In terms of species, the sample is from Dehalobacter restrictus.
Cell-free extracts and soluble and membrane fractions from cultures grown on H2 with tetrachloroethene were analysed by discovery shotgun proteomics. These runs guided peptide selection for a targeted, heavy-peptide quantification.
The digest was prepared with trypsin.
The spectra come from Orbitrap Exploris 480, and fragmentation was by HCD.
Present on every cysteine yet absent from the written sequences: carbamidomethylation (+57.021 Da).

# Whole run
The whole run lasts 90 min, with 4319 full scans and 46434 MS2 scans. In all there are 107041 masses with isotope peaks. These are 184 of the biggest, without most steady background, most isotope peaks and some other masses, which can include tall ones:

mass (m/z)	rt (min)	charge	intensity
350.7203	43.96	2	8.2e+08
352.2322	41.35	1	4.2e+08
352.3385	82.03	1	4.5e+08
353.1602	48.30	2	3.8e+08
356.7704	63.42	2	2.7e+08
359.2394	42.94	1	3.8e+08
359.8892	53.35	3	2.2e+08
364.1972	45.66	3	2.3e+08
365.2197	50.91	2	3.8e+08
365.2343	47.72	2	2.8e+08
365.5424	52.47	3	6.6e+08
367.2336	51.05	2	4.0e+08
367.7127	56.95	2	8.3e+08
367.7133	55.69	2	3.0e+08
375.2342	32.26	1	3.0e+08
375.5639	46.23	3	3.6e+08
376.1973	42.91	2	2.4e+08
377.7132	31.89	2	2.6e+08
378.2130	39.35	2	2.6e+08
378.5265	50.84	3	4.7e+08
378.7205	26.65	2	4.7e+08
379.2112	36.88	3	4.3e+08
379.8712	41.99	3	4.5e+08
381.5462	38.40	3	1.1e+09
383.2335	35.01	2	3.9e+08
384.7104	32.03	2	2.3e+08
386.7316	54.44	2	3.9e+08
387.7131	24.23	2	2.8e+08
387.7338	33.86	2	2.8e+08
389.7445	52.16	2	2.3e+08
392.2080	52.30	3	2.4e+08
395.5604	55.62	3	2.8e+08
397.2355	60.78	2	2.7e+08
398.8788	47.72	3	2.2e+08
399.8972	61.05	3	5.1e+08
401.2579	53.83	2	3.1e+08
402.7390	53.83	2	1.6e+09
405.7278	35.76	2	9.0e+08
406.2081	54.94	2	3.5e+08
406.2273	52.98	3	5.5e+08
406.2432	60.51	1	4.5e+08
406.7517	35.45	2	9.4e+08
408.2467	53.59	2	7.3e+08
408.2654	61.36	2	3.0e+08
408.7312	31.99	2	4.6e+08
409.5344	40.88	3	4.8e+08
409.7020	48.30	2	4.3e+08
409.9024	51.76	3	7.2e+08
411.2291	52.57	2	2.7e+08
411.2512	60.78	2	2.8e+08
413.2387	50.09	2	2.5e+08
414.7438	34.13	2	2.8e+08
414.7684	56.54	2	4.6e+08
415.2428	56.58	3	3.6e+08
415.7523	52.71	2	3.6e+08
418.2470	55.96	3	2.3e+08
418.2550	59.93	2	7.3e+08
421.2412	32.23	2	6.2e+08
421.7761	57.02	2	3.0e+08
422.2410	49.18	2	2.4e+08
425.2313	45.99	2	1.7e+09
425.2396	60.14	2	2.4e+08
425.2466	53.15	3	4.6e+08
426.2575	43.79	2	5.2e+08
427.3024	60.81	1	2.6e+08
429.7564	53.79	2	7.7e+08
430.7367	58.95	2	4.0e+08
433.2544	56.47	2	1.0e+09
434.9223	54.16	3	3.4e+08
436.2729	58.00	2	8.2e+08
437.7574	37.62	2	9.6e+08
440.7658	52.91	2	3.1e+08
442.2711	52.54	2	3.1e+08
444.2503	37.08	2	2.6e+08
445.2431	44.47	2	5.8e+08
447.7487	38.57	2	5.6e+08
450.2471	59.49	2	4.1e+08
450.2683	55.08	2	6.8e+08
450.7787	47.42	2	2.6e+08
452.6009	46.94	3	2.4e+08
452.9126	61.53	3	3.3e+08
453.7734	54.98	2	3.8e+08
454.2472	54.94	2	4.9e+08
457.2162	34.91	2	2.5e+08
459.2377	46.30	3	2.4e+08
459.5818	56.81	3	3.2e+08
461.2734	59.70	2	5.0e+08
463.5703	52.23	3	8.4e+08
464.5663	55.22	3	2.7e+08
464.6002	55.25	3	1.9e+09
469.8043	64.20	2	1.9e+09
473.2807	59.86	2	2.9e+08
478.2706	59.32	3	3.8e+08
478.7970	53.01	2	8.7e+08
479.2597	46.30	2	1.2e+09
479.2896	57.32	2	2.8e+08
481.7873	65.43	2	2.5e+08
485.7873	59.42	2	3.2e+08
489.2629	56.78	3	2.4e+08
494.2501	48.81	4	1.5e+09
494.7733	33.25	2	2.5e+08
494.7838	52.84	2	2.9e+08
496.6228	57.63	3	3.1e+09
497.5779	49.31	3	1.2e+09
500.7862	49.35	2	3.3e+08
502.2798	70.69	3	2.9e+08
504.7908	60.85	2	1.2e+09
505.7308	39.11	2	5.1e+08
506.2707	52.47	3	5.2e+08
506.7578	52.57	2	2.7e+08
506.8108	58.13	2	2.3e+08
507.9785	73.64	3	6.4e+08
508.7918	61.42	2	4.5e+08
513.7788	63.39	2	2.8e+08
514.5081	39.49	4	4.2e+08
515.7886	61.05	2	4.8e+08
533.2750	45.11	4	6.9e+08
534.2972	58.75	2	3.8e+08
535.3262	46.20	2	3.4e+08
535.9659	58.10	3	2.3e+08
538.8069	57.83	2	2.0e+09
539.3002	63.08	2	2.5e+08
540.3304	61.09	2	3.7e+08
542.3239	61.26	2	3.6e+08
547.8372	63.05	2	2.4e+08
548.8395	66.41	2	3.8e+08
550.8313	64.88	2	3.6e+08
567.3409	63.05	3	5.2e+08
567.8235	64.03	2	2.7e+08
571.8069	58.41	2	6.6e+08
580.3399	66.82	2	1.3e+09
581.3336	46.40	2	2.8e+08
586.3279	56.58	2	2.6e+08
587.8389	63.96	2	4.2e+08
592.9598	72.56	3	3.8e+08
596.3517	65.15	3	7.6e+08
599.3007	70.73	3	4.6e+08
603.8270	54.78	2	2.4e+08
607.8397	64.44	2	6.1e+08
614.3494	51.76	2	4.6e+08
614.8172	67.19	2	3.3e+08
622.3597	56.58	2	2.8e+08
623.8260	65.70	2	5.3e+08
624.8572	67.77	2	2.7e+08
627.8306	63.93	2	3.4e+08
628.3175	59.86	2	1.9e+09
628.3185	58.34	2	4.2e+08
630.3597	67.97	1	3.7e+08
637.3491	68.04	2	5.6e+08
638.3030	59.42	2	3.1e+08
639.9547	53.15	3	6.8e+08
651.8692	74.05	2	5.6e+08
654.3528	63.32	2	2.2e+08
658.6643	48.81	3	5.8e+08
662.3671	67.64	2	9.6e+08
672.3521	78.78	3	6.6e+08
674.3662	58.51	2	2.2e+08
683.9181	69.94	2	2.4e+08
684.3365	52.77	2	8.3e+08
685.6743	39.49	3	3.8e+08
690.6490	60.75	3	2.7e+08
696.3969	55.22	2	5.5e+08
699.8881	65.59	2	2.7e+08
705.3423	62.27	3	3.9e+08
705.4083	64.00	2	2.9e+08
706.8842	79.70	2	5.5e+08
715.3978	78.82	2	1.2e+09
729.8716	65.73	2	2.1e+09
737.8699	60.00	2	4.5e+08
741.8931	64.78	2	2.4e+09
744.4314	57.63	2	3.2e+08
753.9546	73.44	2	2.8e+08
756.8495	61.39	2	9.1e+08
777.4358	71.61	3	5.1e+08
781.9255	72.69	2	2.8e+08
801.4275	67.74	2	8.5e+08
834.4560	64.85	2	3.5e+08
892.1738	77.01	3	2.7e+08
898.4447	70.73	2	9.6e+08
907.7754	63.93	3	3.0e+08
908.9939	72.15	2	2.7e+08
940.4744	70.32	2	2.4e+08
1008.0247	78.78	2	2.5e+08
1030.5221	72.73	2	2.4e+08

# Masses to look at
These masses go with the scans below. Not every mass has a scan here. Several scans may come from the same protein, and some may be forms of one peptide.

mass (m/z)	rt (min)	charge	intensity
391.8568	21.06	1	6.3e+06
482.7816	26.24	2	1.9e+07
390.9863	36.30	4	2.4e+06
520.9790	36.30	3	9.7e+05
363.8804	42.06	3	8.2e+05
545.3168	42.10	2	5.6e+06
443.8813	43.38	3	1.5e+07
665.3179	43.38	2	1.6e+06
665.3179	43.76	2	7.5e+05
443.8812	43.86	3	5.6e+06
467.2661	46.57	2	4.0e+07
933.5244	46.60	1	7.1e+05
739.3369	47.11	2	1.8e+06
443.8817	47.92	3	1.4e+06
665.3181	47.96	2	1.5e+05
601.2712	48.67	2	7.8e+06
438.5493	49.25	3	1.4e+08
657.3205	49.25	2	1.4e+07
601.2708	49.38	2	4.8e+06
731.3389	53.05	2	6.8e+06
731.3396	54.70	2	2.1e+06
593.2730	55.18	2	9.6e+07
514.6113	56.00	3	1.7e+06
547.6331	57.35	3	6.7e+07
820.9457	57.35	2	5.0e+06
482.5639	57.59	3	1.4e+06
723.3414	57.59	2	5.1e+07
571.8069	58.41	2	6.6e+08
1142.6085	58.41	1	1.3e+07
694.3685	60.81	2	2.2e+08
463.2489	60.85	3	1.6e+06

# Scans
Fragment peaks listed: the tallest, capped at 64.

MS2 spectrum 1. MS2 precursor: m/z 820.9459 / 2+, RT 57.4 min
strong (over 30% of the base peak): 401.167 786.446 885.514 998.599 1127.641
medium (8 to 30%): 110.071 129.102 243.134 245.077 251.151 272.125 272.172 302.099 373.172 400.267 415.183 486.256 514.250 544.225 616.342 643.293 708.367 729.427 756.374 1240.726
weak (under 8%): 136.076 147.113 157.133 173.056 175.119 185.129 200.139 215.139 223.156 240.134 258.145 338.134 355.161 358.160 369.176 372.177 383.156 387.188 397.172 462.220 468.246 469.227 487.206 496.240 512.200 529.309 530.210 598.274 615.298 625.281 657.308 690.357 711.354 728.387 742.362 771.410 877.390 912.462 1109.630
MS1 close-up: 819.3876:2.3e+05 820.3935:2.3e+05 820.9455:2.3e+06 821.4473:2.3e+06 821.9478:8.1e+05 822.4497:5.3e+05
Fragment matches: 175.119 = y1, 272.172 = y2, 400.267 = y3, 529.309 = y4, 616.342 = y5, 729.427 = y6, 786.446 = y7, 885.514 = y8, 998.599 = y9, 1127.641 = y10, 1240.726 = y11, 771.410 = y14^2, 272.125 = b3, 401.167 = b4, 514.250 = b5, 643.293 = b6, 756.374 = b7, 912.462 = b9, 1109.630 = y10-H2O, 383.156 = b4-H2O, 496.240 = b5-H2O, 625.281 = b6-H2O, 129.102 = a2, 373.172 = a4, 486.256 = a5, 615.298 = a6, 728.387 = a7, 173.056 = internal GD, 215.139 = internal EI-CO, 240.134 = internal EK-H2O, 243.134 = internal EI, 245.077 = internal DE, 258.145 = internal EK, 302.099 = internal GDE, 358.160 = internal DEI, 372.177 = internal EIE, 387.188 = internal GLSE, 415.183 = internal GDEI, 487.206 = internal DEIE
Call: VGDEIEIVGLSEKPR, 0.99
Source protein: Elongation factor Tu (tuf, A0A857DGL7)

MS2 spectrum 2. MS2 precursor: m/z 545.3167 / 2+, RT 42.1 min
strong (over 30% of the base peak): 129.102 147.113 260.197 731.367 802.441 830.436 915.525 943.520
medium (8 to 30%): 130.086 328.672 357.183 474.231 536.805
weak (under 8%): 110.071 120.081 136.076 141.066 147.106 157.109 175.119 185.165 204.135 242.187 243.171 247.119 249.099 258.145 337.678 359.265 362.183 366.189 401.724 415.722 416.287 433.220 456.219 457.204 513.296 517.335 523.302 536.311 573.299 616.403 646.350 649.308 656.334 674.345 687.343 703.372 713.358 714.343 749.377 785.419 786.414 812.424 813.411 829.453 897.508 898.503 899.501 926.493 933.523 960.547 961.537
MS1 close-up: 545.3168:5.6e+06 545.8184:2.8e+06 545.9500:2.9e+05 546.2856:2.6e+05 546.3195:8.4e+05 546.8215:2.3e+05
Fragment matches: 147.113 = y1, 260.197 = y2, 359.265 = y3, 416.287 = y4, 517.335 = y5, 616.403 = y6, 933.523 = y9, 474.231 = b4, 573.299 = b5, 674.345 = b6, 337.678 = b6^2, 731.367 = b7, 366.189 = b7^2, 830.436 = b8, 415.722 = b8^2, 943.520 = b9, 129.102 = y1-H2O, 130.086 = y1-NH3, 242.187 = y2-H2O, 243.171 = y2-NH3, 456.219 = b4-H2O, 457.204 = b4-NH3, 656.334 = b6-H2O, 328.672 = b6-H2O^2, 713.358 = b7-H2O, 714.343 = b7-NH3, 357.183 = b7-H2O^2, 812.424 = b8-H2O, 813.411 = b8-NH3, 926.493 = b9-NH3, 646.350 = a6, 703.372 = a7, 802.441 = a8, 915.525 = a9, 536.311 = p-H2O^2, 536.805 = p-NH3^2, 258.145 = internal VTG
Call: RTTDVTGVIK, 0.99
Source protein: Elongation factor Tu (tuf, A0A857DGL7)

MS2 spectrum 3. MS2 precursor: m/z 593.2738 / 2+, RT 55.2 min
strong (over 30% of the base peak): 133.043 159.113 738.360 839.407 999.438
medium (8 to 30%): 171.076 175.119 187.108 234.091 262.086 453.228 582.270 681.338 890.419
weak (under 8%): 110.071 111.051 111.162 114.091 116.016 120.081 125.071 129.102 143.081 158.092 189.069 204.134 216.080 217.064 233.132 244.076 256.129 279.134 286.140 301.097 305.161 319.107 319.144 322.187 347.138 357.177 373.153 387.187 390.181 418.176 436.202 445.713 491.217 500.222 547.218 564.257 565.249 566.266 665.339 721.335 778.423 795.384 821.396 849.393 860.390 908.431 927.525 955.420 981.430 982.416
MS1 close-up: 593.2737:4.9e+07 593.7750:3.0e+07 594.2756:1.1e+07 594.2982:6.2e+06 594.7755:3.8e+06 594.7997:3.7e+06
Fragment matches: 175.119 = y1, 322.187 = y2, 453.228 = y3, 582.270 = y4, 681.338 = y5, 738.360 = y6, 839.407 = y7, 999.438 = y8, 500.222 = y8^2, 187.108 = b2, 347.138 = b3, 158.092 = y1-NH3, 305.161 = y2-NH3, 436.202 = y3-NH3, 564.257 = y4-H2O, 565.249 = y4-NH3, 721.335 = y6-NH3, 821.396 = y7-H2O, 981.430 = y8-H2O, 982.416 = y8-NH3, 491.217 = y8-H2O^2, 159.113 = a2, 319.144 = a3, 234.091 = internal CT-CO, 244.076 = internal CT-H2O, 262.086 = internal CT, 286.140 = internal GVE, 301.097 = internal CTG-H2O, 319.107 = internal CTG, 387.187 = internal TGVE, 418.176 = internal VCTG, 120.081 = immonium F, 133.043 = immonium C(cam)
Call: SVCTGVEMFR, 0.99
Source protein: Elongation factor Tu (tuf, A0A857DGL7)

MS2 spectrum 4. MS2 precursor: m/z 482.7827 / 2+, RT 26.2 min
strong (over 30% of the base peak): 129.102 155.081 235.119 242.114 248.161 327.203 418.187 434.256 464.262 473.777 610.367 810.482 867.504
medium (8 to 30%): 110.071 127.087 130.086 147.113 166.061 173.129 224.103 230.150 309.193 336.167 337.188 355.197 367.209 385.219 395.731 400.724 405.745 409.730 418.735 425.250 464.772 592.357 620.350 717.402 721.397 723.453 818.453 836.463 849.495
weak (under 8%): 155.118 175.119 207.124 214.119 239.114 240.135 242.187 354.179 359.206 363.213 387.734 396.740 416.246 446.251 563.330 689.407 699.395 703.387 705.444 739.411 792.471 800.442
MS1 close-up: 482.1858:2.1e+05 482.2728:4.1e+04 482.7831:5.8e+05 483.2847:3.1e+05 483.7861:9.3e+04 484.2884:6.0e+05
Fragment matches: 147.113 = y1, 248.161 = y2, 385.219 = y3, 610.367 = y5, 723.453 = y6, 810.482 = y7, 405.745 = y7^2, 867.504 = y8, 434.256 = y8^2, 155.081 = b2, 242.114 = b3, 355.197 = b4, 717.402 = b7, 359.206 = b7^2, 818.453 = b8, 409.730 = b8^2, 129.102 = y1-H2O, 130.086 = y1-NH3, 230.150 = y2-H2O, 367.209 = y3-H2O, 464.262 = y4-H2O, 592.357 = y5-H2O, 705.444 = y6-H2O, 792.471 = y7-H2O, 396.740 = y7-H2O^2, 849.495 = y8-H2O, 425.250 = y8-H2O^2, 224.103 = b3-H2O, 337.188 = b4-H2O, 699.395 = b7-H2O, 800.442 = b8-H2O, 400.724 = b8-H2O^2, 127.087 = a2, 214.119 = a3, 327.203 = a4, 689.407 = a7, 473.777 = p-H2O^2, 207.124 = internal PH-CO, 235.119 = internal PH, 239.114 = internal HT, 242.187 = internal IK, 336.167 = internal PHT, 363.213 = internal KPH, 110.071 = immonium H
Call: PGSIKPHTK, 0.98
Source protein: Elongation factor Tu (tuf, A0A857DGL7)

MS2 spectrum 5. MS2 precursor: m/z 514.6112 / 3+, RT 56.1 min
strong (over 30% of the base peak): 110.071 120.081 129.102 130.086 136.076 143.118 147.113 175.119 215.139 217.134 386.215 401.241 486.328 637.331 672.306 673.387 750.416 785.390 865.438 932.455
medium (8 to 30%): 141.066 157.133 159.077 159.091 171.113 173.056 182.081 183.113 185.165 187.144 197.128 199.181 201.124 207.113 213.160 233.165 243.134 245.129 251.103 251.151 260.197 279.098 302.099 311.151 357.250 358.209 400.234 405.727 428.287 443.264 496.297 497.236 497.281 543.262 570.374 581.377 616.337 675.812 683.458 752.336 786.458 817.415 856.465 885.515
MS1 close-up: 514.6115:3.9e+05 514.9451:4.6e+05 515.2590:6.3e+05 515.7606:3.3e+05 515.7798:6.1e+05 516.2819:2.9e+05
Compared with scan 1, the neutral mass is about 99.07 Da lighter. Recurring here: that scan's y1, y5, y7 and y8. Shifted by that mass: scan 1's b3 to 173.056 (b2 here), b4 to 302.099 (b3 here).
Fragment matches: 175.119 = y1, 616.337 = y5, 786.458 = y7, 885.515 = y8, 443.264 = y8^2, 173.056 = b2, 302.099 = b3
Call: GDEIEIVGLSEKPR, 0.70; alternatively another sequence or form, 0.30
Source protein: Elongation factor Tu (tuf, A0A857DGL7), if the peptide is right

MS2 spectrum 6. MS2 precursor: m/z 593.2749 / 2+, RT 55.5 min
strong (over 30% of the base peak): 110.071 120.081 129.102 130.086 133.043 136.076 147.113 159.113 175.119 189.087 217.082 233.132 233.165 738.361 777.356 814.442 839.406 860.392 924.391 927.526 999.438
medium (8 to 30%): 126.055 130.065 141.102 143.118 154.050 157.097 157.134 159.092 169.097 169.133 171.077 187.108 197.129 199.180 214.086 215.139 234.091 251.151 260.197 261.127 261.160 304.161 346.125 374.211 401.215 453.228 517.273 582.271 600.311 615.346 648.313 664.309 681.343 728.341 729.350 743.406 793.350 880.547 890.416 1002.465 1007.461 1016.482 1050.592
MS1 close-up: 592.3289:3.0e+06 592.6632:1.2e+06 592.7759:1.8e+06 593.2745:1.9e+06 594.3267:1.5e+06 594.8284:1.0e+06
Same precursor as scan 3 and at about the same time. The peaks in common include scan 3's b2, y1, y3, y4, y5, y6, y7 and y8.
Fragment matches: 175.119 = y1, 453.228 = y3, 582.271 = y4, 681.343 = y5, 738.361 = y6, 839.406 = y7, 999.438 = y8, 187.108 = b2, 664.309 = y5-NH3, 169.097 = b2-H2O, 159.113 = a2, 120.081 = immonium F, 133.043 = immonium C(cam)
Call: SVCTGVEMFR, 0.99
Source protein: Elongation factor Tu (tuf, A0A857DGL7)

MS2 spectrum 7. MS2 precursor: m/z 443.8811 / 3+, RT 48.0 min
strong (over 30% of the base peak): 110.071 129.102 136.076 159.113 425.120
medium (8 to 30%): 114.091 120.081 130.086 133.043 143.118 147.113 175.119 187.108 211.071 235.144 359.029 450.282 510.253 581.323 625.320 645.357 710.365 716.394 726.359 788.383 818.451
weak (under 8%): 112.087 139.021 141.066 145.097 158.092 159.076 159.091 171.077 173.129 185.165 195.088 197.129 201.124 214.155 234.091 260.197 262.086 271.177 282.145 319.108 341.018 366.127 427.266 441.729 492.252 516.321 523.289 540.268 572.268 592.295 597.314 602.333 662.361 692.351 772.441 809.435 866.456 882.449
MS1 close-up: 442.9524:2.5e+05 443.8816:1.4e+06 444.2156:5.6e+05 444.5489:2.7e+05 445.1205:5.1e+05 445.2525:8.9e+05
Against scan 6, the neutral mass is about 144.09 Da heavier. The peaks in common include scan 6's b2. Shifted by that mass: that scan's y3 to 597.314 (y4 here), y4 to 726.359 (y5 here), y6 to 882.449 (y7 here).
Fragment matches: 147.113 = y1, 450.282 = y3, 597.314 = y4, 726.359 = y5, 882.449 = y7, 441.729 = y7^2, 492.252 = y8^2, 572.268 = y9^2, 187.108 = b2, 129.102 = y1-H2O, 130.086 = y1-NH3, 662.361 = y5-CH4SO, 818.451 = y7-CH4SO, 540.268 = y9-CH4SO^2, 159.113 = a2, 319.108 = internal CTG, 112.087 = immonium R-NH3, 120.081 = immonium F, 133.043 = immonium C(cam)
Call: SVCTGVEM[Oxidation]FRK, 0.99
Source protein: Elongation factor Tu (tuf, A0A857DGL7)

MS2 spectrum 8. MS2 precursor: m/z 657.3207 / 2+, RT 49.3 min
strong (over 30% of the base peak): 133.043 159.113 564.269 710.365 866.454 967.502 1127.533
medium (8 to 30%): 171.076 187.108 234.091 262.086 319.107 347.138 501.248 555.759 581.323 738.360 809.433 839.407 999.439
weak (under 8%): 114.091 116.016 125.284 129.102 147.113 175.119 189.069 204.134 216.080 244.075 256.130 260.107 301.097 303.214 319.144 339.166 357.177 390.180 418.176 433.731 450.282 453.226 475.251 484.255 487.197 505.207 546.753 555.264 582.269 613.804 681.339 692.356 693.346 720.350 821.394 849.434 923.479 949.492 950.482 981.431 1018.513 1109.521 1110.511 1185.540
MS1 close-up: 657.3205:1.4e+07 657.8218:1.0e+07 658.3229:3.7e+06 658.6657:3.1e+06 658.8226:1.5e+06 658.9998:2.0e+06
Compared with scan 7, this peptide measures about 15.99 Da lighter. Shared peaks include scan 7's b2, y1 and y3. Moved by the same mass, divided by the ion's charge: scan 7's y4 to 581.323, y5 to 710.365, y7 to 866.454, y7^2 to 433.731, y8^2 to 484.255.
Fragment matches: 147.113 = y1, 303.214 = y2, 450.282 = y3, 581.323 = y4, 710.365 = y5, 809.433 = y6, 866.454 = y7, 433.731 = y7^2, 967.502 = y8, 484.255 = y8^2, 1127.533 = y9, 564.269 = y9^2, 613.804 = y10^2, 187.108 = b2, 347.138 = b3, 505.207 = b5, 129.102 = y1-H2O, 692.356 = y5-H2O, 849.434 = y7-NH3, 949.492 = y8-H2O, 950.482 = y8-NH3, 475.251 = y8-H2O^2, 1109.521 = y9-H2O, 1110.511 = y9-NH3, 555.264 = y9-H2O^2, 555.759 = y9-NH3^2, 487.197 = b5-H2O, 159.113 = a2, 319.144 = a3, 234.091 = internal CT-CO, 244.075 = internal CT-H2O, 260.107 = internal VC, 262.086 = internal CT, 301.097 = internal CTG-H2O, 319.107 = internal CTG, 418.176 = internal VCTG, 133.043 = immonium C(cam)
Call: SVCTGVEMFRK, 0.99
Source protein: Elongation factor Tu (tuf, A0A857DGL7)

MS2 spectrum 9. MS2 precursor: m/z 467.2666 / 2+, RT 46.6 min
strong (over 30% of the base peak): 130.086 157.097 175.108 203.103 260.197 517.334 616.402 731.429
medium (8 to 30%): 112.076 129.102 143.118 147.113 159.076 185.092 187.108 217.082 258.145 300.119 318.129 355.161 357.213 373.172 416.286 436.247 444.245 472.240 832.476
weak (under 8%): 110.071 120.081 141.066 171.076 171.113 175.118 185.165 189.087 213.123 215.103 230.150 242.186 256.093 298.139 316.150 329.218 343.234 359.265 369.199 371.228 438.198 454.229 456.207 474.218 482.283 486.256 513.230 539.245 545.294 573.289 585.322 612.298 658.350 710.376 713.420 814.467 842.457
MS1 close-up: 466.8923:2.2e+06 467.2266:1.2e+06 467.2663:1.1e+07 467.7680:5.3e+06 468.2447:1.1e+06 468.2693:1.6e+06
Compared with scan 2, this peptide measures about 156.10 Da lighter. Recurring here: scan 2's y1, y2, y3, y4, y5 and y6. Moved by the same mass: that scan's b4 to 318.129 (b3 here).
Fragment matches: 147.113 = y1, 260.197 = y2, 359.265 = y3, 416.286 = y4, 517.334 = y5, 616.402 = y6, 731.429 = y7, 832.476 = y8, 203.103 = b2, 318.129 = b3, 129.102 = y1-H2O, 130.086 = y1-NH3, 242.186 = y2-H2O, 713.420 = y7-H2O, 357.213 = y7-H2O^2, 814.467 = y8-H2O, 185.092 = b2-H2O, 300.119 = b3-H2O, 175.108 = a2, 141.066 = internal TG-H2O, 157.097 = internal GV, 159.076 = internal TG, 187.108 = internal DV-CO, 189.087 = internal TD-CO, 215.103 = internal DV, 217.082 = internal TD, 258.145 = internal VTG, 298.139 = internal TDV-H2O, 316.150 = internal TDV, 371.228 = internal TGVI, 373.172 = internal DVTG
Call: TTDVTGVIK, 0.99
Source protein: Elongation factor Tu (tuf, A0A857DGL7)

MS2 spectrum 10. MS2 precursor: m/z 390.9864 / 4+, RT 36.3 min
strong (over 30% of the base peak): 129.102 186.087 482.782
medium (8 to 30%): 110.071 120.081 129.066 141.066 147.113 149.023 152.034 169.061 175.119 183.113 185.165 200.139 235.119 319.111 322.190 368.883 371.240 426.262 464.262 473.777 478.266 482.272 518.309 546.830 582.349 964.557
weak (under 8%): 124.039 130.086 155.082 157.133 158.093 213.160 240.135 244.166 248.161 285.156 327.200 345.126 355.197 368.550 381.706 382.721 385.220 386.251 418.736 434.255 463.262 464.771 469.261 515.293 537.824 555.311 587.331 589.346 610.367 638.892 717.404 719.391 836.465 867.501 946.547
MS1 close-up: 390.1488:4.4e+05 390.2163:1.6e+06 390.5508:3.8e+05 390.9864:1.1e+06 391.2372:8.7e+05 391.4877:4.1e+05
Against scan 4, the neutral mass is about 596.37 Da heavier. Recurring here: scan 4's y1, y2, y3, y5, y8 and y8^2.
Fragment matches: 147.113 = y1, 248.161 = y2, 385.220 = y3, 482.272 = y4, 610.367 = y5, 867.501 = y8, 434.255 = y8^2, 964.557 = y9, 482.782 = y9^2, 322.190 = y9^3, 546.830 = y10^2, 582.349 = y11^2, 638.892 = y12^2, 426.262 = y12^3, 186.087 = b2, 285.156 = b3, 129.102 = y1-H2O, 130.086 = y1-NH3, 464.262 = y4-H2O, 946.547 = y9-H2O, 473.777 = y9-H2O^2, 537.824 = y10-H2O^2, 169.061 = b2-NH3, 158.093 = a2, 155.082 = internal PG, 185.165 = internal VL-CO, 200.139 = internal AK, 213.160 = internal VL, 235.119 = internal PH, 355.197 = internal PGSI, 110.071 = immonium H
Call: GQVLAKPGSIKPHTK, 0.99
Source protein: Elongation factor Tu (tuf, A0A857DGL7)

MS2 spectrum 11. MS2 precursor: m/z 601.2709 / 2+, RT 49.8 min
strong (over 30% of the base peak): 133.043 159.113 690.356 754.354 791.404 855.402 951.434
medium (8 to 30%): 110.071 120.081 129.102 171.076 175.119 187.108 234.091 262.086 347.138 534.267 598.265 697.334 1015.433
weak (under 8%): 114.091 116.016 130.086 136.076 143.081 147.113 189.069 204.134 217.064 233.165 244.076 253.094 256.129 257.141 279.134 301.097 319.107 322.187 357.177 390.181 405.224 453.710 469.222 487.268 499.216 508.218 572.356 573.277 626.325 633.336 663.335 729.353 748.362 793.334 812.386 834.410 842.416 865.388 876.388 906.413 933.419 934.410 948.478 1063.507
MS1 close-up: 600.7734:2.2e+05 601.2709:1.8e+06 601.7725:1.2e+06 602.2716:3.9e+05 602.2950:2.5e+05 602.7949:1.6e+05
Against scan 6, the neutral mass is about 15.99 Da heavier. Shared peaks include that scan's b2 and y1. Shifted by that mass: scan 6's y3 to 469.222, y4 to 598.265, y5 to 697.334, y6 to 754.354, y7 to 855.402.
Fragment matches: 175.119 = y1, 322.187 = y2, 469.222 = y3, 598.265 = y4, 697.334 = y5, 754.354 = y6, 855.402 = y7, 1015.433 = y8, 508.218 = y8^2, 187.108 = b2, 347.138 = b3, 405.224 = y3-CH4SO, 534.267 = y4-CH4SO, 633.336 = y5-CH4SO, 690.356 = y6-CH4SO, 791.404 = y7-CH4SO, 951.434 = y8-CH4SO, 499.216 = y8-H2O^2, 159.113 = a2, 234.091 = internal CT-CO, 244.076 = internal CT-H2O, 262.086 = internal CT, 301.097 = internal CTG-H2O, 319.107 = internal CTG, 120.081 = immonium F, 133.043 = immonium C(cam)
Call: SVCTGVEM[Oxidation]FR, 0.99
Source protein: Elongation factor Tu (tuf, A0A857DGL7)

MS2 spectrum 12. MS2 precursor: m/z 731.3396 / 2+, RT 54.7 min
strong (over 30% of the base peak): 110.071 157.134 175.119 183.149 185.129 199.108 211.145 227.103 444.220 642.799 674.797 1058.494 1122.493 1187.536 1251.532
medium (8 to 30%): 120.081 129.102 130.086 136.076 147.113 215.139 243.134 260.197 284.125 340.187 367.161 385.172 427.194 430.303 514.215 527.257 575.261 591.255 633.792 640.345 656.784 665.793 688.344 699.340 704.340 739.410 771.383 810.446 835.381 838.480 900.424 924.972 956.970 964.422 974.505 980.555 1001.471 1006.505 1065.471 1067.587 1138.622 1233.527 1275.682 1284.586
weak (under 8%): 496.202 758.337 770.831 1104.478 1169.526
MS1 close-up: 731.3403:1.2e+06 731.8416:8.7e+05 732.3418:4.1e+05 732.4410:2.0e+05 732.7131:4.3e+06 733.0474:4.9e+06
Fragment matches: 175.119 = y1, 444.220 = y4, 591.255 = y5, 704.340 = y6, 835.381 = y7, 964.422 = y8, 1065.471 = y9, 1122.493 = y10, 1251.532 = y11, 674.797 = y12^2, 211.145 = b2, 340.187 = b3, 758.337 = b7, 427.194 = y4-NH3, 527.257 = y5-CH4SO, 640.345 = y6-CH4SO, 771.383 = y7-CH4SO, 900.424 = y8-CH4SO, 1001.471 = y9-CH4SO, 1058.494 = y10-CH4SO, 1104.478 = y10-H2O, 1187.536 = y11-CH4SO, 1233.527 = y11-H2O, 1284.586 = y12-CH4SO, 642.799 = y12-CH4SO^2, 665.793 = y12-H2O^2, 183.149 = a2, 699.340 = p-CH4SO^2, 284.125 = internal PEG, 385.172 = internal PEGT, 514.215 = internal PEGTE
Call: LPEGTEMIM[Oxidation]PGDR, 0.70; alternatively LPEGTEM[Oxidation]IMPGDR, 0.30
Source protein: Elongation factor Tu (tuf, A0A857DGL7)

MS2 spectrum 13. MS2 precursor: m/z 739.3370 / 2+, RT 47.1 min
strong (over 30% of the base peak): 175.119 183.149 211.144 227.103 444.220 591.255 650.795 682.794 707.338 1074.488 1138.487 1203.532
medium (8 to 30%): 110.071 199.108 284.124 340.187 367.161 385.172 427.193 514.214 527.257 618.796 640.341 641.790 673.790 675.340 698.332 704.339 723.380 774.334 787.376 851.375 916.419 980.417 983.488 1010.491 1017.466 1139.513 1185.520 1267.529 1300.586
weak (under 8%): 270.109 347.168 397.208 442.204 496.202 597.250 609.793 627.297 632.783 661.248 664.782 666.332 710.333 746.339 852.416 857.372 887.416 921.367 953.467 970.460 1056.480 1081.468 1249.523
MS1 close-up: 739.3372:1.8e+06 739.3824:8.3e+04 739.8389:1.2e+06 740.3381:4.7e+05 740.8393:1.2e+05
Fragment matches: 175.119 = y1, 347.168 = y3, 444.220 = y4, 591.255 = y5, 704.339 = y6, 851.375 = y7, 980.417 = y8, 1081.468 = y9, 1138.487 = y10, 1267.529 = y11, 682.794 = y12^2, 211.144 = b2, 340.187 = b3, 397.208 = b4, 627.297 = b6, 774.334 = b7, 887.416 = b8, 427.193 = y4-NH3, 527.257 = y5-CH4SO, 640.341 = y6-CH4SO, 787.376 = y7-CH4SO, 916.419 = y8-CH4SO, 1017.466 = y9-CH4SO, 1074.488 = y10-CH4SO, 1203.532 = y11-CH4SO, 1249.523 = y11-H2O, 1300.586 = y12-CH4SO, 650.795 = y12-CH4SO^2, 673.790 = y12-H2O^2, 710.333 = b7-CH4SO, 970.460 = b9-CH4SO, 183.149 = a2, 746.339 = a7, 707.338 = p-CH4SO^2, 199.108 = internal PE-CO, 227.103 = internal PE, 270.109 = internal PGD, 284.124 = internal PEG, 385.172 = internal PEGT, 514.214 = internal PEGTE, 661.248 = internal PEGTEM[Oxidation]
Call: LPEGTEM[Oxidation]IM[Oxidation]PGDR, 0.99
Source protein: Elongation factor Tu (tuf, A0A857DGL7)

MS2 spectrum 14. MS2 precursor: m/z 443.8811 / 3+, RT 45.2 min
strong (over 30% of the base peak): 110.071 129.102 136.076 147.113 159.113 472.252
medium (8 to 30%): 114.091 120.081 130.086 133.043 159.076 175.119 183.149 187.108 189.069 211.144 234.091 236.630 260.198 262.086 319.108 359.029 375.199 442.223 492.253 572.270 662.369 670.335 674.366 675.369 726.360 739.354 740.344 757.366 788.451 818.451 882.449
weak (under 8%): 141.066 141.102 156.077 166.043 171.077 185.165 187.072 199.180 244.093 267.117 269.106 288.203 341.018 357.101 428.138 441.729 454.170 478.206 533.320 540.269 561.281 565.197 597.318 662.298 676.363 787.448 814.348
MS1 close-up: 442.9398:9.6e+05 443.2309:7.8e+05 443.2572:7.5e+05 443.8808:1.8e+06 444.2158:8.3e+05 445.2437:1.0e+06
Same precursor as scan 7, but 3 min earlier. Shared peaks include scan 7's b2, y1, y4, y5, y7, y7^2, y8^2 and y9^2.
Fragment matches: 147.113 = y1, 597.318 = y4, 726.360 = y5, 882.449 = y7, 441.729 = y7^2, 492.253 = y8^2, 572.270 = y9^2, 187.108 = b2, 129.102 = y1-H2O, 130.086 = y1-NH3, 533.320 = y4-CH4SO, 818.451 = y7-CH4SO, 540.269 = y9-CH4SO^2, 159.113 = a2, 319.108 = internal CTG, 120.081 = immonium F, 133.043 = immonium C(cam)
Call: SVCTGVEM[Oxidation]FRK, 0.99
Source protein: Elongation factor Tu (tuf, A0A857DGL7)

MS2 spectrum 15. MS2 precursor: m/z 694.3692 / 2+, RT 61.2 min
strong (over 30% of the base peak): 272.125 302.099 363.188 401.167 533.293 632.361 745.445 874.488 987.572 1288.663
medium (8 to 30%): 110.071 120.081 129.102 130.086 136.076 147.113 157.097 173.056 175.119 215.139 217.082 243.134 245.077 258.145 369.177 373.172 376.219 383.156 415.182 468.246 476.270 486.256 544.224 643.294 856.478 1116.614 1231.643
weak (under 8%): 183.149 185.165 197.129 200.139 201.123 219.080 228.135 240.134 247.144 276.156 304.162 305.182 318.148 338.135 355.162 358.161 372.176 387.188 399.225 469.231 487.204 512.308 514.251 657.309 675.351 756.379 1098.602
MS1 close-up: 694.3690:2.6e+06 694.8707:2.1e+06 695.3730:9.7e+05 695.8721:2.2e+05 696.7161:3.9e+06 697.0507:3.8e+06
Against scan 1, this peptide measures about 253.15 Da lighter. The peaks in common include scan 1's b3, b4, b5, b6 and b7. Moved by the same mass: scan 1's y3 to 147.113 (y1 here), y4 to 276.156 (y2 here), y5 to 363.188 (y3 here), y6 to 476.270 (y4 here), y7 to 533.293 (y5 here).
Fragment matches: 147.113 = y1, 276.156 = y2, 363.188 = y3, 476.270 = y4, 533.293 = y5, 632.361 = y6, 745.445 = y7, 874.488 = y8, 987.572 = y9, 1116.614 = y10, 1231.643 = y11, 1288.663 = y12, 157.097 = b2, 272.125 = b3, 401.167 = b4, 514.251 = b5, 643.294 = b6, 756.379 = b7, 130.086 = y1-NH3, 258.145 = y2-H2O, 856.478 = y8-H2O, 1098.602 = y10-H2O, 383.156 = b4-H2O, 129.102 = a2, 373.172 = a4, 486.256 = a5, 173.056 = internal GD, 201.123 = internal LS, 215.139 = internal EI-CO, 217.082 = internal SE, 243.134 = internal EI, 245.077 = internal DE, 302.099 = internal GDE, 358.161 = internal DEI, 372.176 = internal EIE, 387.188 = internal GLSE, 399.225 = internal EIVG, 415.182 = internal GDEI, 487.204 = internal DEIE
Call: VGDEIEIVGLSEK, 0.99
Source protein: Elongation factor Tu (tuf, A0A857DGL7)

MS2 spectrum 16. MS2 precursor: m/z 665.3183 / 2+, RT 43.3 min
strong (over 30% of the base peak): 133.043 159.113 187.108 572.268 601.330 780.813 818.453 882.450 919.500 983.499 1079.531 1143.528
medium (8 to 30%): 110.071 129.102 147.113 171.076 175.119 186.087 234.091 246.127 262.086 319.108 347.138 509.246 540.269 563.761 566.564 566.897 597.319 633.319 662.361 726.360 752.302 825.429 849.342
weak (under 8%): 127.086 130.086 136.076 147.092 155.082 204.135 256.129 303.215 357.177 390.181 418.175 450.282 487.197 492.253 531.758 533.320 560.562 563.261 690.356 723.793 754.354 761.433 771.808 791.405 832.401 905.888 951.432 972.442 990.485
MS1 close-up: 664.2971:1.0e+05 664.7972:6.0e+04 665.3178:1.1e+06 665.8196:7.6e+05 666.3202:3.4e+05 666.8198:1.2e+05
Same neutral mass as scan 7, in a different charge state, but 5 min earlier. Shared peaks include scan 7's b2, y1, y3, y4, y5, y7, y8^2 and y9^2.
Fragment matches: 147.113 = y1, 303.215 = y2, 450.282 = y3, 597.319 = y4, 726.360 = y5, 825.429 = y6, 882.450 = y7, 983.499 = y8, 492.253 = y8^2, 1143.528 = y9, 572.268 = y9^2, 187.108 = b2, 347.138 = b3, 129.102 = y1-H2O, 130.086 = y1-NH3, 533.320 = y4-CH4SO, 662.361 = y5-CH4SO, 761.433 = y6-CH4SO, 818.453 = y7-CH4SO, 919.500 = y8-CH4SO, 1079.531 = y9-CH4SO, 540.269 = y9-CH4SO^2, 563.261 = y9-H2O^2, 563.761 = y9-NH3^2, 487.197 = b5-H2O, 159.113 = a2, 633.319 = p-CH4SO^2, 319.108 = internal CTG, 418.175 = internal VCTG, 133.043 = immonium C(cam)
Call: SVCTGVEM[Oxidation]FRK, 0.99
Source protein: Elongation factor Tu (tuf, A0A857DGL7)

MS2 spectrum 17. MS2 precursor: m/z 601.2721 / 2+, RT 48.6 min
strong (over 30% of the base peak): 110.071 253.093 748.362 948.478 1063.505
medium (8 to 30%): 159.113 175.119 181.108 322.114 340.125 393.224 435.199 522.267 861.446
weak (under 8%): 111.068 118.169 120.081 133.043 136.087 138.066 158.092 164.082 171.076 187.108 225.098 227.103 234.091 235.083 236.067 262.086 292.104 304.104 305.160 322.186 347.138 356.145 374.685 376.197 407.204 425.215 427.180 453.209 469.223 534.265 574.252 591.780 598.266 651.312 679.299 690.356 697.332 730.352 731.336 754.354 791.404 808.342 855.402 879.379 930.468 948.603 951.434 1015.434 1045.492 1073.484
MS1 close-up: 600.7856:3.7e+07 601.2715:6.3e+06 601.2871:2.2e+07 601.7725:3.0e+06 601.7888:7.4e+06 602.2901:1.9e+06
Same precursor as scan 11. Recurring here: that scan's y1, y2, y3, y4, y5, y6, y7 and y8.
Fragment matches: 175.119 = y1, 322.186 = y2, 469.223 = y3, 598.266 = y4, 697.332 = y5, 754.354 = y6, 855.402 = y7, 1015.434 = y8, 187.108 = b2, 347.138 = b3, 158.092 = y1-NH3, 305.160 = y2-NH3, 534.265 = y4-CH4SO, 690.356 = y6-CH4SO, 791.404 = y7-CH4SO, 951.434 = y8-CH4SO, 159.113 = a2, 120.081 = immonium F, 133.043 = immonium C(cam)
Call: SVCTGVEM[Oxidation]FR, 0.90
Source protein: Elongation factor Tu (tuf, A0A857DGL7)
Further peaks fit a co-eluting peptide: HDSLPEEAFR (2+, m/z 600.79): 253.093 = b2, 340.125 = b3, 393.224 = y3, 453.209 = b4, 522.267 = y4, 651.312 = y5, 679.299 = b6, 748.362 = y6, 808.342 = b7, 861.446 = y7, 879.379 = b8, 948.478 = y8, 1063.505 = y9

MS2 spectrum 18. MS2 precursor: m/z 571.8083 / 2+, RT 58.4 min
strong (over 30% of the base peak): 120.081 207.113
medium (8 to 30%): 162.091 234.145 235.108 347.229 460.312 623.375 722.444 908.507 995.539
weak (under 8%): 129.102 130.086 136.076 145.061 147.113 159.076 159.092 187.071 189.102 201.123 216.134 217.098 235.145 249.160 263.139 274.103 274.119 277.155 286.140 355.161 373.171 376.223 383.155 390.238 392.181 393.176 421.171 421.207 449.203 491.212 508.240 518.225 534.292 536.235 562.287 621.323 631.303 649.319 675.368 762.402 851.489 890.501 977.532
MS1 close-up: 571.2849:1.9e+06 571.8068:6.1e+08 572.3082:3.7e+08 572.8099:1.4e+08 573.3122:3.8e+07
Fragment matches: 147.113 = y1, 234.145 = y2, 347.229 = y3, 460.312 = y4, 623.375 = y5, 722.444 = y6, 851.489 = y7, 908.507 = y8, 995.539 = y9, 235.108 = b2, 421.171 = b4, 129.102 = y1-H2O, 130.086 = y1-NH3, 216.134 = y2-H2O, 890.501 = y8-H2O, 977.532 = y9-H2O, 217.098 = b2-H2O, 274.119 = b3-H2O, 207.113 = a2, 393.176 = a4, 145.061 = internal SG, 159.076 = internal GE-CO, 187.071 = internal GE, 201.123 = internal LS, 235.145 = internal VY-CO, 249.160 = internal YI-CO, 263.139 = internal VY, 274.103 = internal SGE, 277.155 = internal YI, 286.140 = internal GEV, 373.171 = internal SGEV, 376.223 = internal VYI, 390.238 = internal YIL, 392.181 = internal EVY, 449.203 = internal GEVY, 120.081 = immonium F, 136.076 = immonium Y
Call: FSGEVYILSK, 0.99
Source protein: Elongation factor Tu (tuf, A0A857DGL7)

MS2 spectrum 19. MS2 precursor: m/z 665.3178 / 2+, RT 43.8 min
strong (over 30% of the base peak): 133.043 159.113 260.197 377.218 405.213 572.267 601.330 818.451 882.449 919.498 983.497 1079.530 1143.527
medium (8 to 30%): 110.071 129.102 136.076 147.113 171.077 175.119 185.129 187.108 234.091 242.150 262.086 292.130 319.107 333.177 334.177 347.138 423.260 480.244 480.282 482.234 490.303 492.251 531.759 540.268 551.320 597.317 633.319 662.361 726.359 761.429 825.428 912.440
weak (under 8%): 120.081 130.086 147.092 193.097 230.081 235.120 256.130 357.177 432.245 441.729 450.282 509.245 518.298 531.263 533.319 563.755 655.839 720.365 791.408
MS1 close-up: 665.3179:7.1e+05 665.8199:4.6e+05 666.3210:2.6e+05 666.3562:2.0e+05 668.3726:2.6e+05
The same neutral mass as scan 7, in a different charge state, but 4 min earlier. The peaks in common include that scan's y1, y3, y4, y5, y7, y7^2, y8^2 and y9^2.
Fragment matches: 147.113 = y1, 450.282 = y3, 597.317 = y4, 726.359 = y5, 825.428 = y6, 882.449 = y7, 441.729 = y7^2, 983.497 = y8, 492.251 = y8^2, 1143.527 = y9, 572.267 = y9^2, 187.108 = b2, 347.138 = b3, 129.102 = y1-H2O, 130.086 = y1-NH3, 533.319 = y4-CH4SO, 662.361 = y5-CH4SO, 761.429 = y6-CH4SO, 818.451 = y7-CH4SO, 919.498 = y8-CH4SO, 1079.530 = y9-CH4SO, 540.268 = y9-CH4SO^2, 563.755 = y9-NH3^2, 159.113 = a2, 633.319 = p-CH4SO^2, 319.107 = internal CTG, 120.081 = immonium F, 133.043 = immonium C(cam)
Call: SVCTGVEM[Oxidation]FRK, 0.99
Source protein: Elongation factor Tu (tuf, A0A857DGL7)

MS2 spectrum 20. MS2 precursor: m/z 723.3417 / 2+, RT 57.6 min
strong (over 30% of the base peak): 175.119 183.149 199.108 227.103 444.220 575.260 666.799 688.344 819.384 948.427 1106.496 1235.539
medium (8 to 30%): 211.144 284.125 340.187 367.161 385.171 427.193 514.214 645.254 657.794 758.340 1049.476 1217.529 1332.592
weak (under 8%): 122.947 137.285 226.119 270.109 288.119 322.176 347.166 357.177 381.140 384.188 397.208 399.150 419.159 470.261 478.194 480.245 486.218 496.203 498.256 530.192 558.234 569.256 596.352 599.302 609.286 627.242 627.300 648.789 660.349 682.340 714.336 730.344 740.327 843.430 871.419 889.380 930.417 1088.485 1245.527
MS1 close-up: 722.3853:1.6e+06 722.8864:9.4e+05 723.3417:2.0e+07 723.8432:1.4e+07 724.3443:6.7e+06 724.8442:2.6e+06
Against scan 13, this peptide measures about 31.99 Da lighter. The peaks in common include scan 13's b2, b3, b4, b6, y1, y3 and y4. Moved by the same mass: scan 13's y7 to 819.384, y8 to 948.427, y9 to 1049.476, y10 to 1106.496, y11 to 1235.539.
Fragment matches: 175.119 = y1, 347.166 = y3, 444.220 = y4, 575.260 = y5, 688.344 = y6, 819.384 = y7, 948.427 = y8, 1049.476 = y9, 1106.496 = y10, 1235.539 = y11, 1332.592 = y12, 666.799 = y12^2, 211.144 = b2, 340.187 = b3, 397.208 = b4, 498.256 = b5, 627.300 = b6, 758.340 = b7, 871.419 = b8, 427.193 = y4-NH3, 558.234 = y5-NH3, 930.417 = y8-H2O, 1088.485 = y10-H2O, 1217.529 = y11-H2O, 657.794 = y12-H2O^2, 322.176 = b3-H2O, 480.245 = b5-H2O, 609.286 = b6-H2O, 740.327 = b7-H2O, 183.149 = a2, 470.261 = a5, 599.302 = a6, 730.344 = a7, 843.430 = a8, 714.336 = p-H2O^2, 199.108 = internal PE-CO, 227.103 = internal PE, 270.109 = internal PGD, 284.125 = internal PEG, 288.119 = internal EGT, 385.171 = internal PEGT, 419.159 = internal GTEM, 514.214 = internal PEGTE, 645.254 = internal PEGTEM
Call: LPEGTEMIMPGDR, 0.99
Source protein: Elongation factor Tu (tuf, A0A857DGL7)

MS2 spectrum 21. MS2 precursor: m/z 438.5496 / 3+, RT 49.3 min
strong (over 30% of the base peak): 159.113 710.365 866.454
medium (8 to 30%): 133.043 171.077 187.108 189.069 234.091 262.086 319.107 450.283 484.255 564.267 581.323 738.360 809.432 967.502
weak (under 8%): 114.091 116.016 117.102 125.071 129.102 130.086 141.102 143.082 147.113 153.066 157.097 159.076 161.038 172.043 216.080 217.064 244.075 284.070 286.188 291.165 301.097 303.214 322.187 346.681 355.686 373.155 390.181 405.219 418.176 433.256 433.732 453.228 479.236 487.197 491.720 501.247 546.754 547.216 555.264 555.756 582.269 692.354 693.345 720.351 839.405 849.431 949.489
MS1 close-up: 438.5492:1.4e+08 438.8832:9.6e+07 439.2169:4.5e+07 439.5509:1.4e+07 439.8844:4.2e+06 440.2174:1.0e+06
The same neutral mass as scan 8, at another charge and at about the same time. Recurring here: scan 8's y4, y5, y6, y7, y7^2, y8, y8^2 and y9^2.
Fragment matches: 147.113 = y1, 303.214 = y2, 450.283 = y3, 581.323 = y4, 291.165 = y4^2, 710.365 = y5, 355.686 = y5^2, 809.432 = y6, 405.219 = y6^2, 866.454 = y7, 433.732 = y7^2, 967.502 = y8, 484.255 = y8^2, 564.267 = y9^2, 187.108 = b2, 129.102 = y1-H2O, 130.086 = y1-NH3, 286.188 = y2-NH3, 433.256 = y3-NH3, 692.354 = y5-H2O, 693.345 = y5-NH3, 346.681 = y5-H2O^2, 849.431 = y7-NH3, 949.489 = y8-H2O, 555.264 = y9-H2O^2, 555.756 = y9-NH3^2, 487.197 = b5-H2O, 159.113 = a2, 157.097 = internal GV, 159.076 = internal TG, 234.091 = internal CT-CO, 244.075 = internal CT-H2O, 262.086 = internal CT, 301.097 = internal CTG-H2O, 319.107 = internal CTG, 418.176 = internal VCTG, 133.043 = immonium C(cam)
Call: SVCTGVEMFRK, 0.99
Source protein: Elongation factor Tu (tuf, A0A857DGL7)

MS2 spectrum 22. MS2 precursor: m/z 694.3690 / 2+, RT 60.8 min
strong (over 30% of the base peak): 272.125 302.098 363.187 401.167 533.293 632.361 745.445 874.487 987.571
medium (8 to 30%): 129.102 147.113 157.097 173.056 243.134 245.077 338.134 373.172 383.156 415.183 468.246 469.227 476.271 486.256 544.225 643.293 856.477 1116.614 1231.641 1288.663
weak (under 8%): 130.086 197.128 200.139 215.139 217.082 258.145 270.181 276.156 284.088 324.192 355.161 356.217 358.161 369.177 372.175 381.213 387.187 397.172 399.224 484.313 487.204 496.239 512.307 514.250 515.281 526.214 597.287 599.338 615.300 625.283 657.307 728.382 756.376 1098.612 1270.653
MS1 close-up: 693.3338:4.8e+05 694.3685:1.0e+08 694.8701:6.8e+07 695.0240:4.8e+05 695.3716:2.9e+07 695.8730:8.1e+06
The same precursor as scan 15 and at about the same time. Recurring here: scan 15's y5, y6, y7, y8, y9, y10, y11 and y12.
Fragment matches: 147.113 = y1, 276.156 = y2, 363.187 = y3, 476.271 = y4, 533.293 = y5, 632.361 = y6, 745.445 = y7, 874.487 = y8, 987.571 = y9, 1116.614 = y10, 1231.641 = y11, 1288.663 = y12, 157.097 = b2, 272.125 = b3, 401.167 = b4, 514.250 = b5, 643.293 = b6, 756.376 = b7, 130.086 = y1-NH3, 258.145 = y2-H2O, 515.281 = y5-H2O, 856.477 = y8-H2O, 1098.612 = y10-H2O, 1270.653 = y12-H2O, 383.156 = b4-H2O, 496.239 = b5-H2O, 625.283 = b6-H2O, 129.102 = a2, 373.172 = a4, 486.256 = a5, 615.300 = a6, 728.382 = a7, 173.056 = internal GD, 215.139 = internal EI-CO, 217.082 = internal SE, 243.134 = internal EI, 245.077 = internal DE, 270.181 = internal IVG, 284.088 = internal GDE-H2O, 302.098 = internal GDE, 356.217 = internal IEI, 358.161 = internal DEI, 372.175 = internal EIE, 387.187 = internal GLSE, 399.224 = internal EIVG, 415.183 = internal GDEI, 487.204 = internal DEIE
Call: VGDEIEIVGLSEK, 0.99
Source protein: Elongation factor Tu (tuf, A0A857DGL7)

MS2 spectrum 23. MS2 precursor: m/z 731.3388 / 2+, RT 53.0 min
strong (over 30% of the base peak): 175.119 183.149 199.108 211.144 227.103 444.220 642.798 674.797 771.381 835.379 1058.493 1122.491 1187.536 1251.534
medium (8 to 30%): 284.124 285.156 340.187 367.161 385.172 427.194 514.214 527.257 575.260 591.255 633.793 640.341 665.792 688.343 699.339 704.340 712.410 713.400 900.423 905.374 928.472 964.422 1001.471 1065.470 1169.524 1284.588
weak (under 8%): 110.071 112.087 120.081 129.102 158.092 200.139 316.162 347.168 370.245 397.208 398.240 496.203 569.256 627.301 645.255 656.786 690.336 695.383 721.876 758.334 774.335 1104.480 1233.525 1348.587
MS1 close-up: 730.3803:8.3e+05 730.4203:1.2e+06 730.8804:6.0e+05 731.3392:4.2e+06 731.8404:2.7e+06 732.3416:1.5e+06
Against scan 13, this peptide measures about 16.00 Da lighter. Recurring here: scan 13's b2, b3, b4, b6, b7, y1, y3 and y4. Shifted by that mass: that scan's y5 to 575.260, y6 to 688.343, y7 to 835.379, y8 to 964.422, y9 to 1065.470.
Fragment matches: 175.119 = y1, 347.168 = y3, 444.220 = y4, 575.260 = y5, 688.343 = y6, 835.379 = y7, 964.422 = y8, 1065.470 = y9, 1122.491 = y10, 1251.534 = y11, 1348.587 = y12, 674.797 = y12^2, 211.144 = b2, 340.187 = b3, 397.208 = b4, 627.301 = b6, 774.335 = b7, 158.092 = y1-NH3, 427.194 = y4-NH3, 771.381 = y7-CH4SO, 900.423 = y8-CH4SO, 1001.471 = y9-CH4SO, 1058.493 = y10-CH4SO, 1104.480 = y10-H2O, 1187.536 = y11-CH4SO, 1233.525 = y11-H2O, 1284.588 = y12-CH4SO, 642.798 = y12-CH4SO^2, 665.792 = y12-H2O^2, 183.149 = a2, 699.339 = p-CH4SO^2, 199.108 = internal PE-CO, 227.103 = internal PE, 284.124 = internal PEG, 385.172 = internal PEGT, 514.214 = internal PEGTE, 112.087 = immonium R-NH3
Call: LPEGTEM[Oxidation]IMPGDR, 0.70; alternatively LPEGTEMIM[Oxidation]PGDR, 0.30
Source protein: Elongation factor Tu (tuf, A0A857DGL7)

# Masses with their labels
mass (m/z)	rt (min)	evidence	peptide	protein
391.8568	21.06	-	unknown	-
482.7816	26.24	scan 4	PGSIKPHTK	tuf
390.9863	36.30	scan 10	GQVLAKPGSIKPHTK	tuf
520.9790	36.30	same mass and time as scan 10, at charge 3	GQVLAKPGSIKPHTK	tuf
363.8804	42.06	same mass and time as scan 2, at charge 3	RTTDVTGVIK	tuf
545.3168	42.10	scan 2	RTTDVTGVIK	tuf
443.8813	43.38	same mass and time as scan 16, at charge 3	SVCTGVEM[Oxidation]FRK	tuf
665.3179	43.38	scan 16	SVCTGVEM[Oxidation]FRK	tuf
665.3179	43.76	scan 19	SVCTGVEM[Oxidation]FRK	tuf
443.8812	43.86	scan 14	SVCTGVEM[Oxidation]FRK	tuf
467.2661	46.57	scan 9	TTDVTGVIK	tuf
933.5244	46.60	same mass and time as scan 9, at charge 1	TTDVTGVIK	tuf
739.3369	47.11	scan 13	LPEGTEM[Oxidation]IM[Oxidation]PGDR	tuf
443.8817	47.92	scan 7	SVCTGVEM[Oxidation]FRK	tuf
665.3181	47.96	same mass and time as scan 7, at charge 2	SVCTGVEM[Oxidation]FRK	tuf
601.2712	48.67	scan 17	SVCTGVEM[Oxidation]FR	tuf
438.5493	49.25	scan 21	SVCTGVEMFRK	tuf
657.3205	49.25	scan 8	SVCTGVEMFRK	tuf
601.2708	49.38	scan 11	SVCTGVEM[Oxidation]FR	tuf
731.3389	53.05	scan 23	LPEGTEM[Oxidation]IMPGDR (site uncertain)	tuf
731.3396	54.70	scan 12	LPEGTEMIM[Oxidation]PGDR (site uncertain)	tuf
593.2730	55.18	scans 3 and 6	SVCTGVEMFR	tuf
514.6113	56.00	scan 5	GDEIEIVGLSEKPR (uncertain)	tuf, if the peptide is right
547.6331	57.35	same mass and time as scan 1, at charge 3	VGDEIEIVGLSEKPR	tuf
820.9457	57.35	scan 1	VGDEIEIVGLSEKPR	tuf
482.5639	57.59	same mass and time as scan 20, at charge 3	LPEGTEMIMPGDR	tuf
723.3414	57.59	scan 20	LPEGTEMIMPGDR	tuf
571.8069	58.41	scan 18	FSGEVYILSK	tuf
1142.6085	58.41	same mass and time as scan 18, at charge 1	FSGEVYILSK	tuf
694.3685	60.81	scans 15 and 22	VGDEIEIVGLSEK	tuf
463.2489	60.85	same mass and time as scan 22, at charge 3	VGDEIEIVGLSEK	tuf

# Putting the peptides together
- Scans 1, 2, 3, 4, 6, 7, 8, 9, 10, 11, 12, 13, 14, 15, 16, 17, 18, 19, 20, 21, 22 and 23: 10 peptides of Elongation factor Tu (tuf, A0A857DGL7). These scans cover residues 244-258, 260-270, 296-320 and 340-362 of its 400 residues. Scan 5 may belong here too.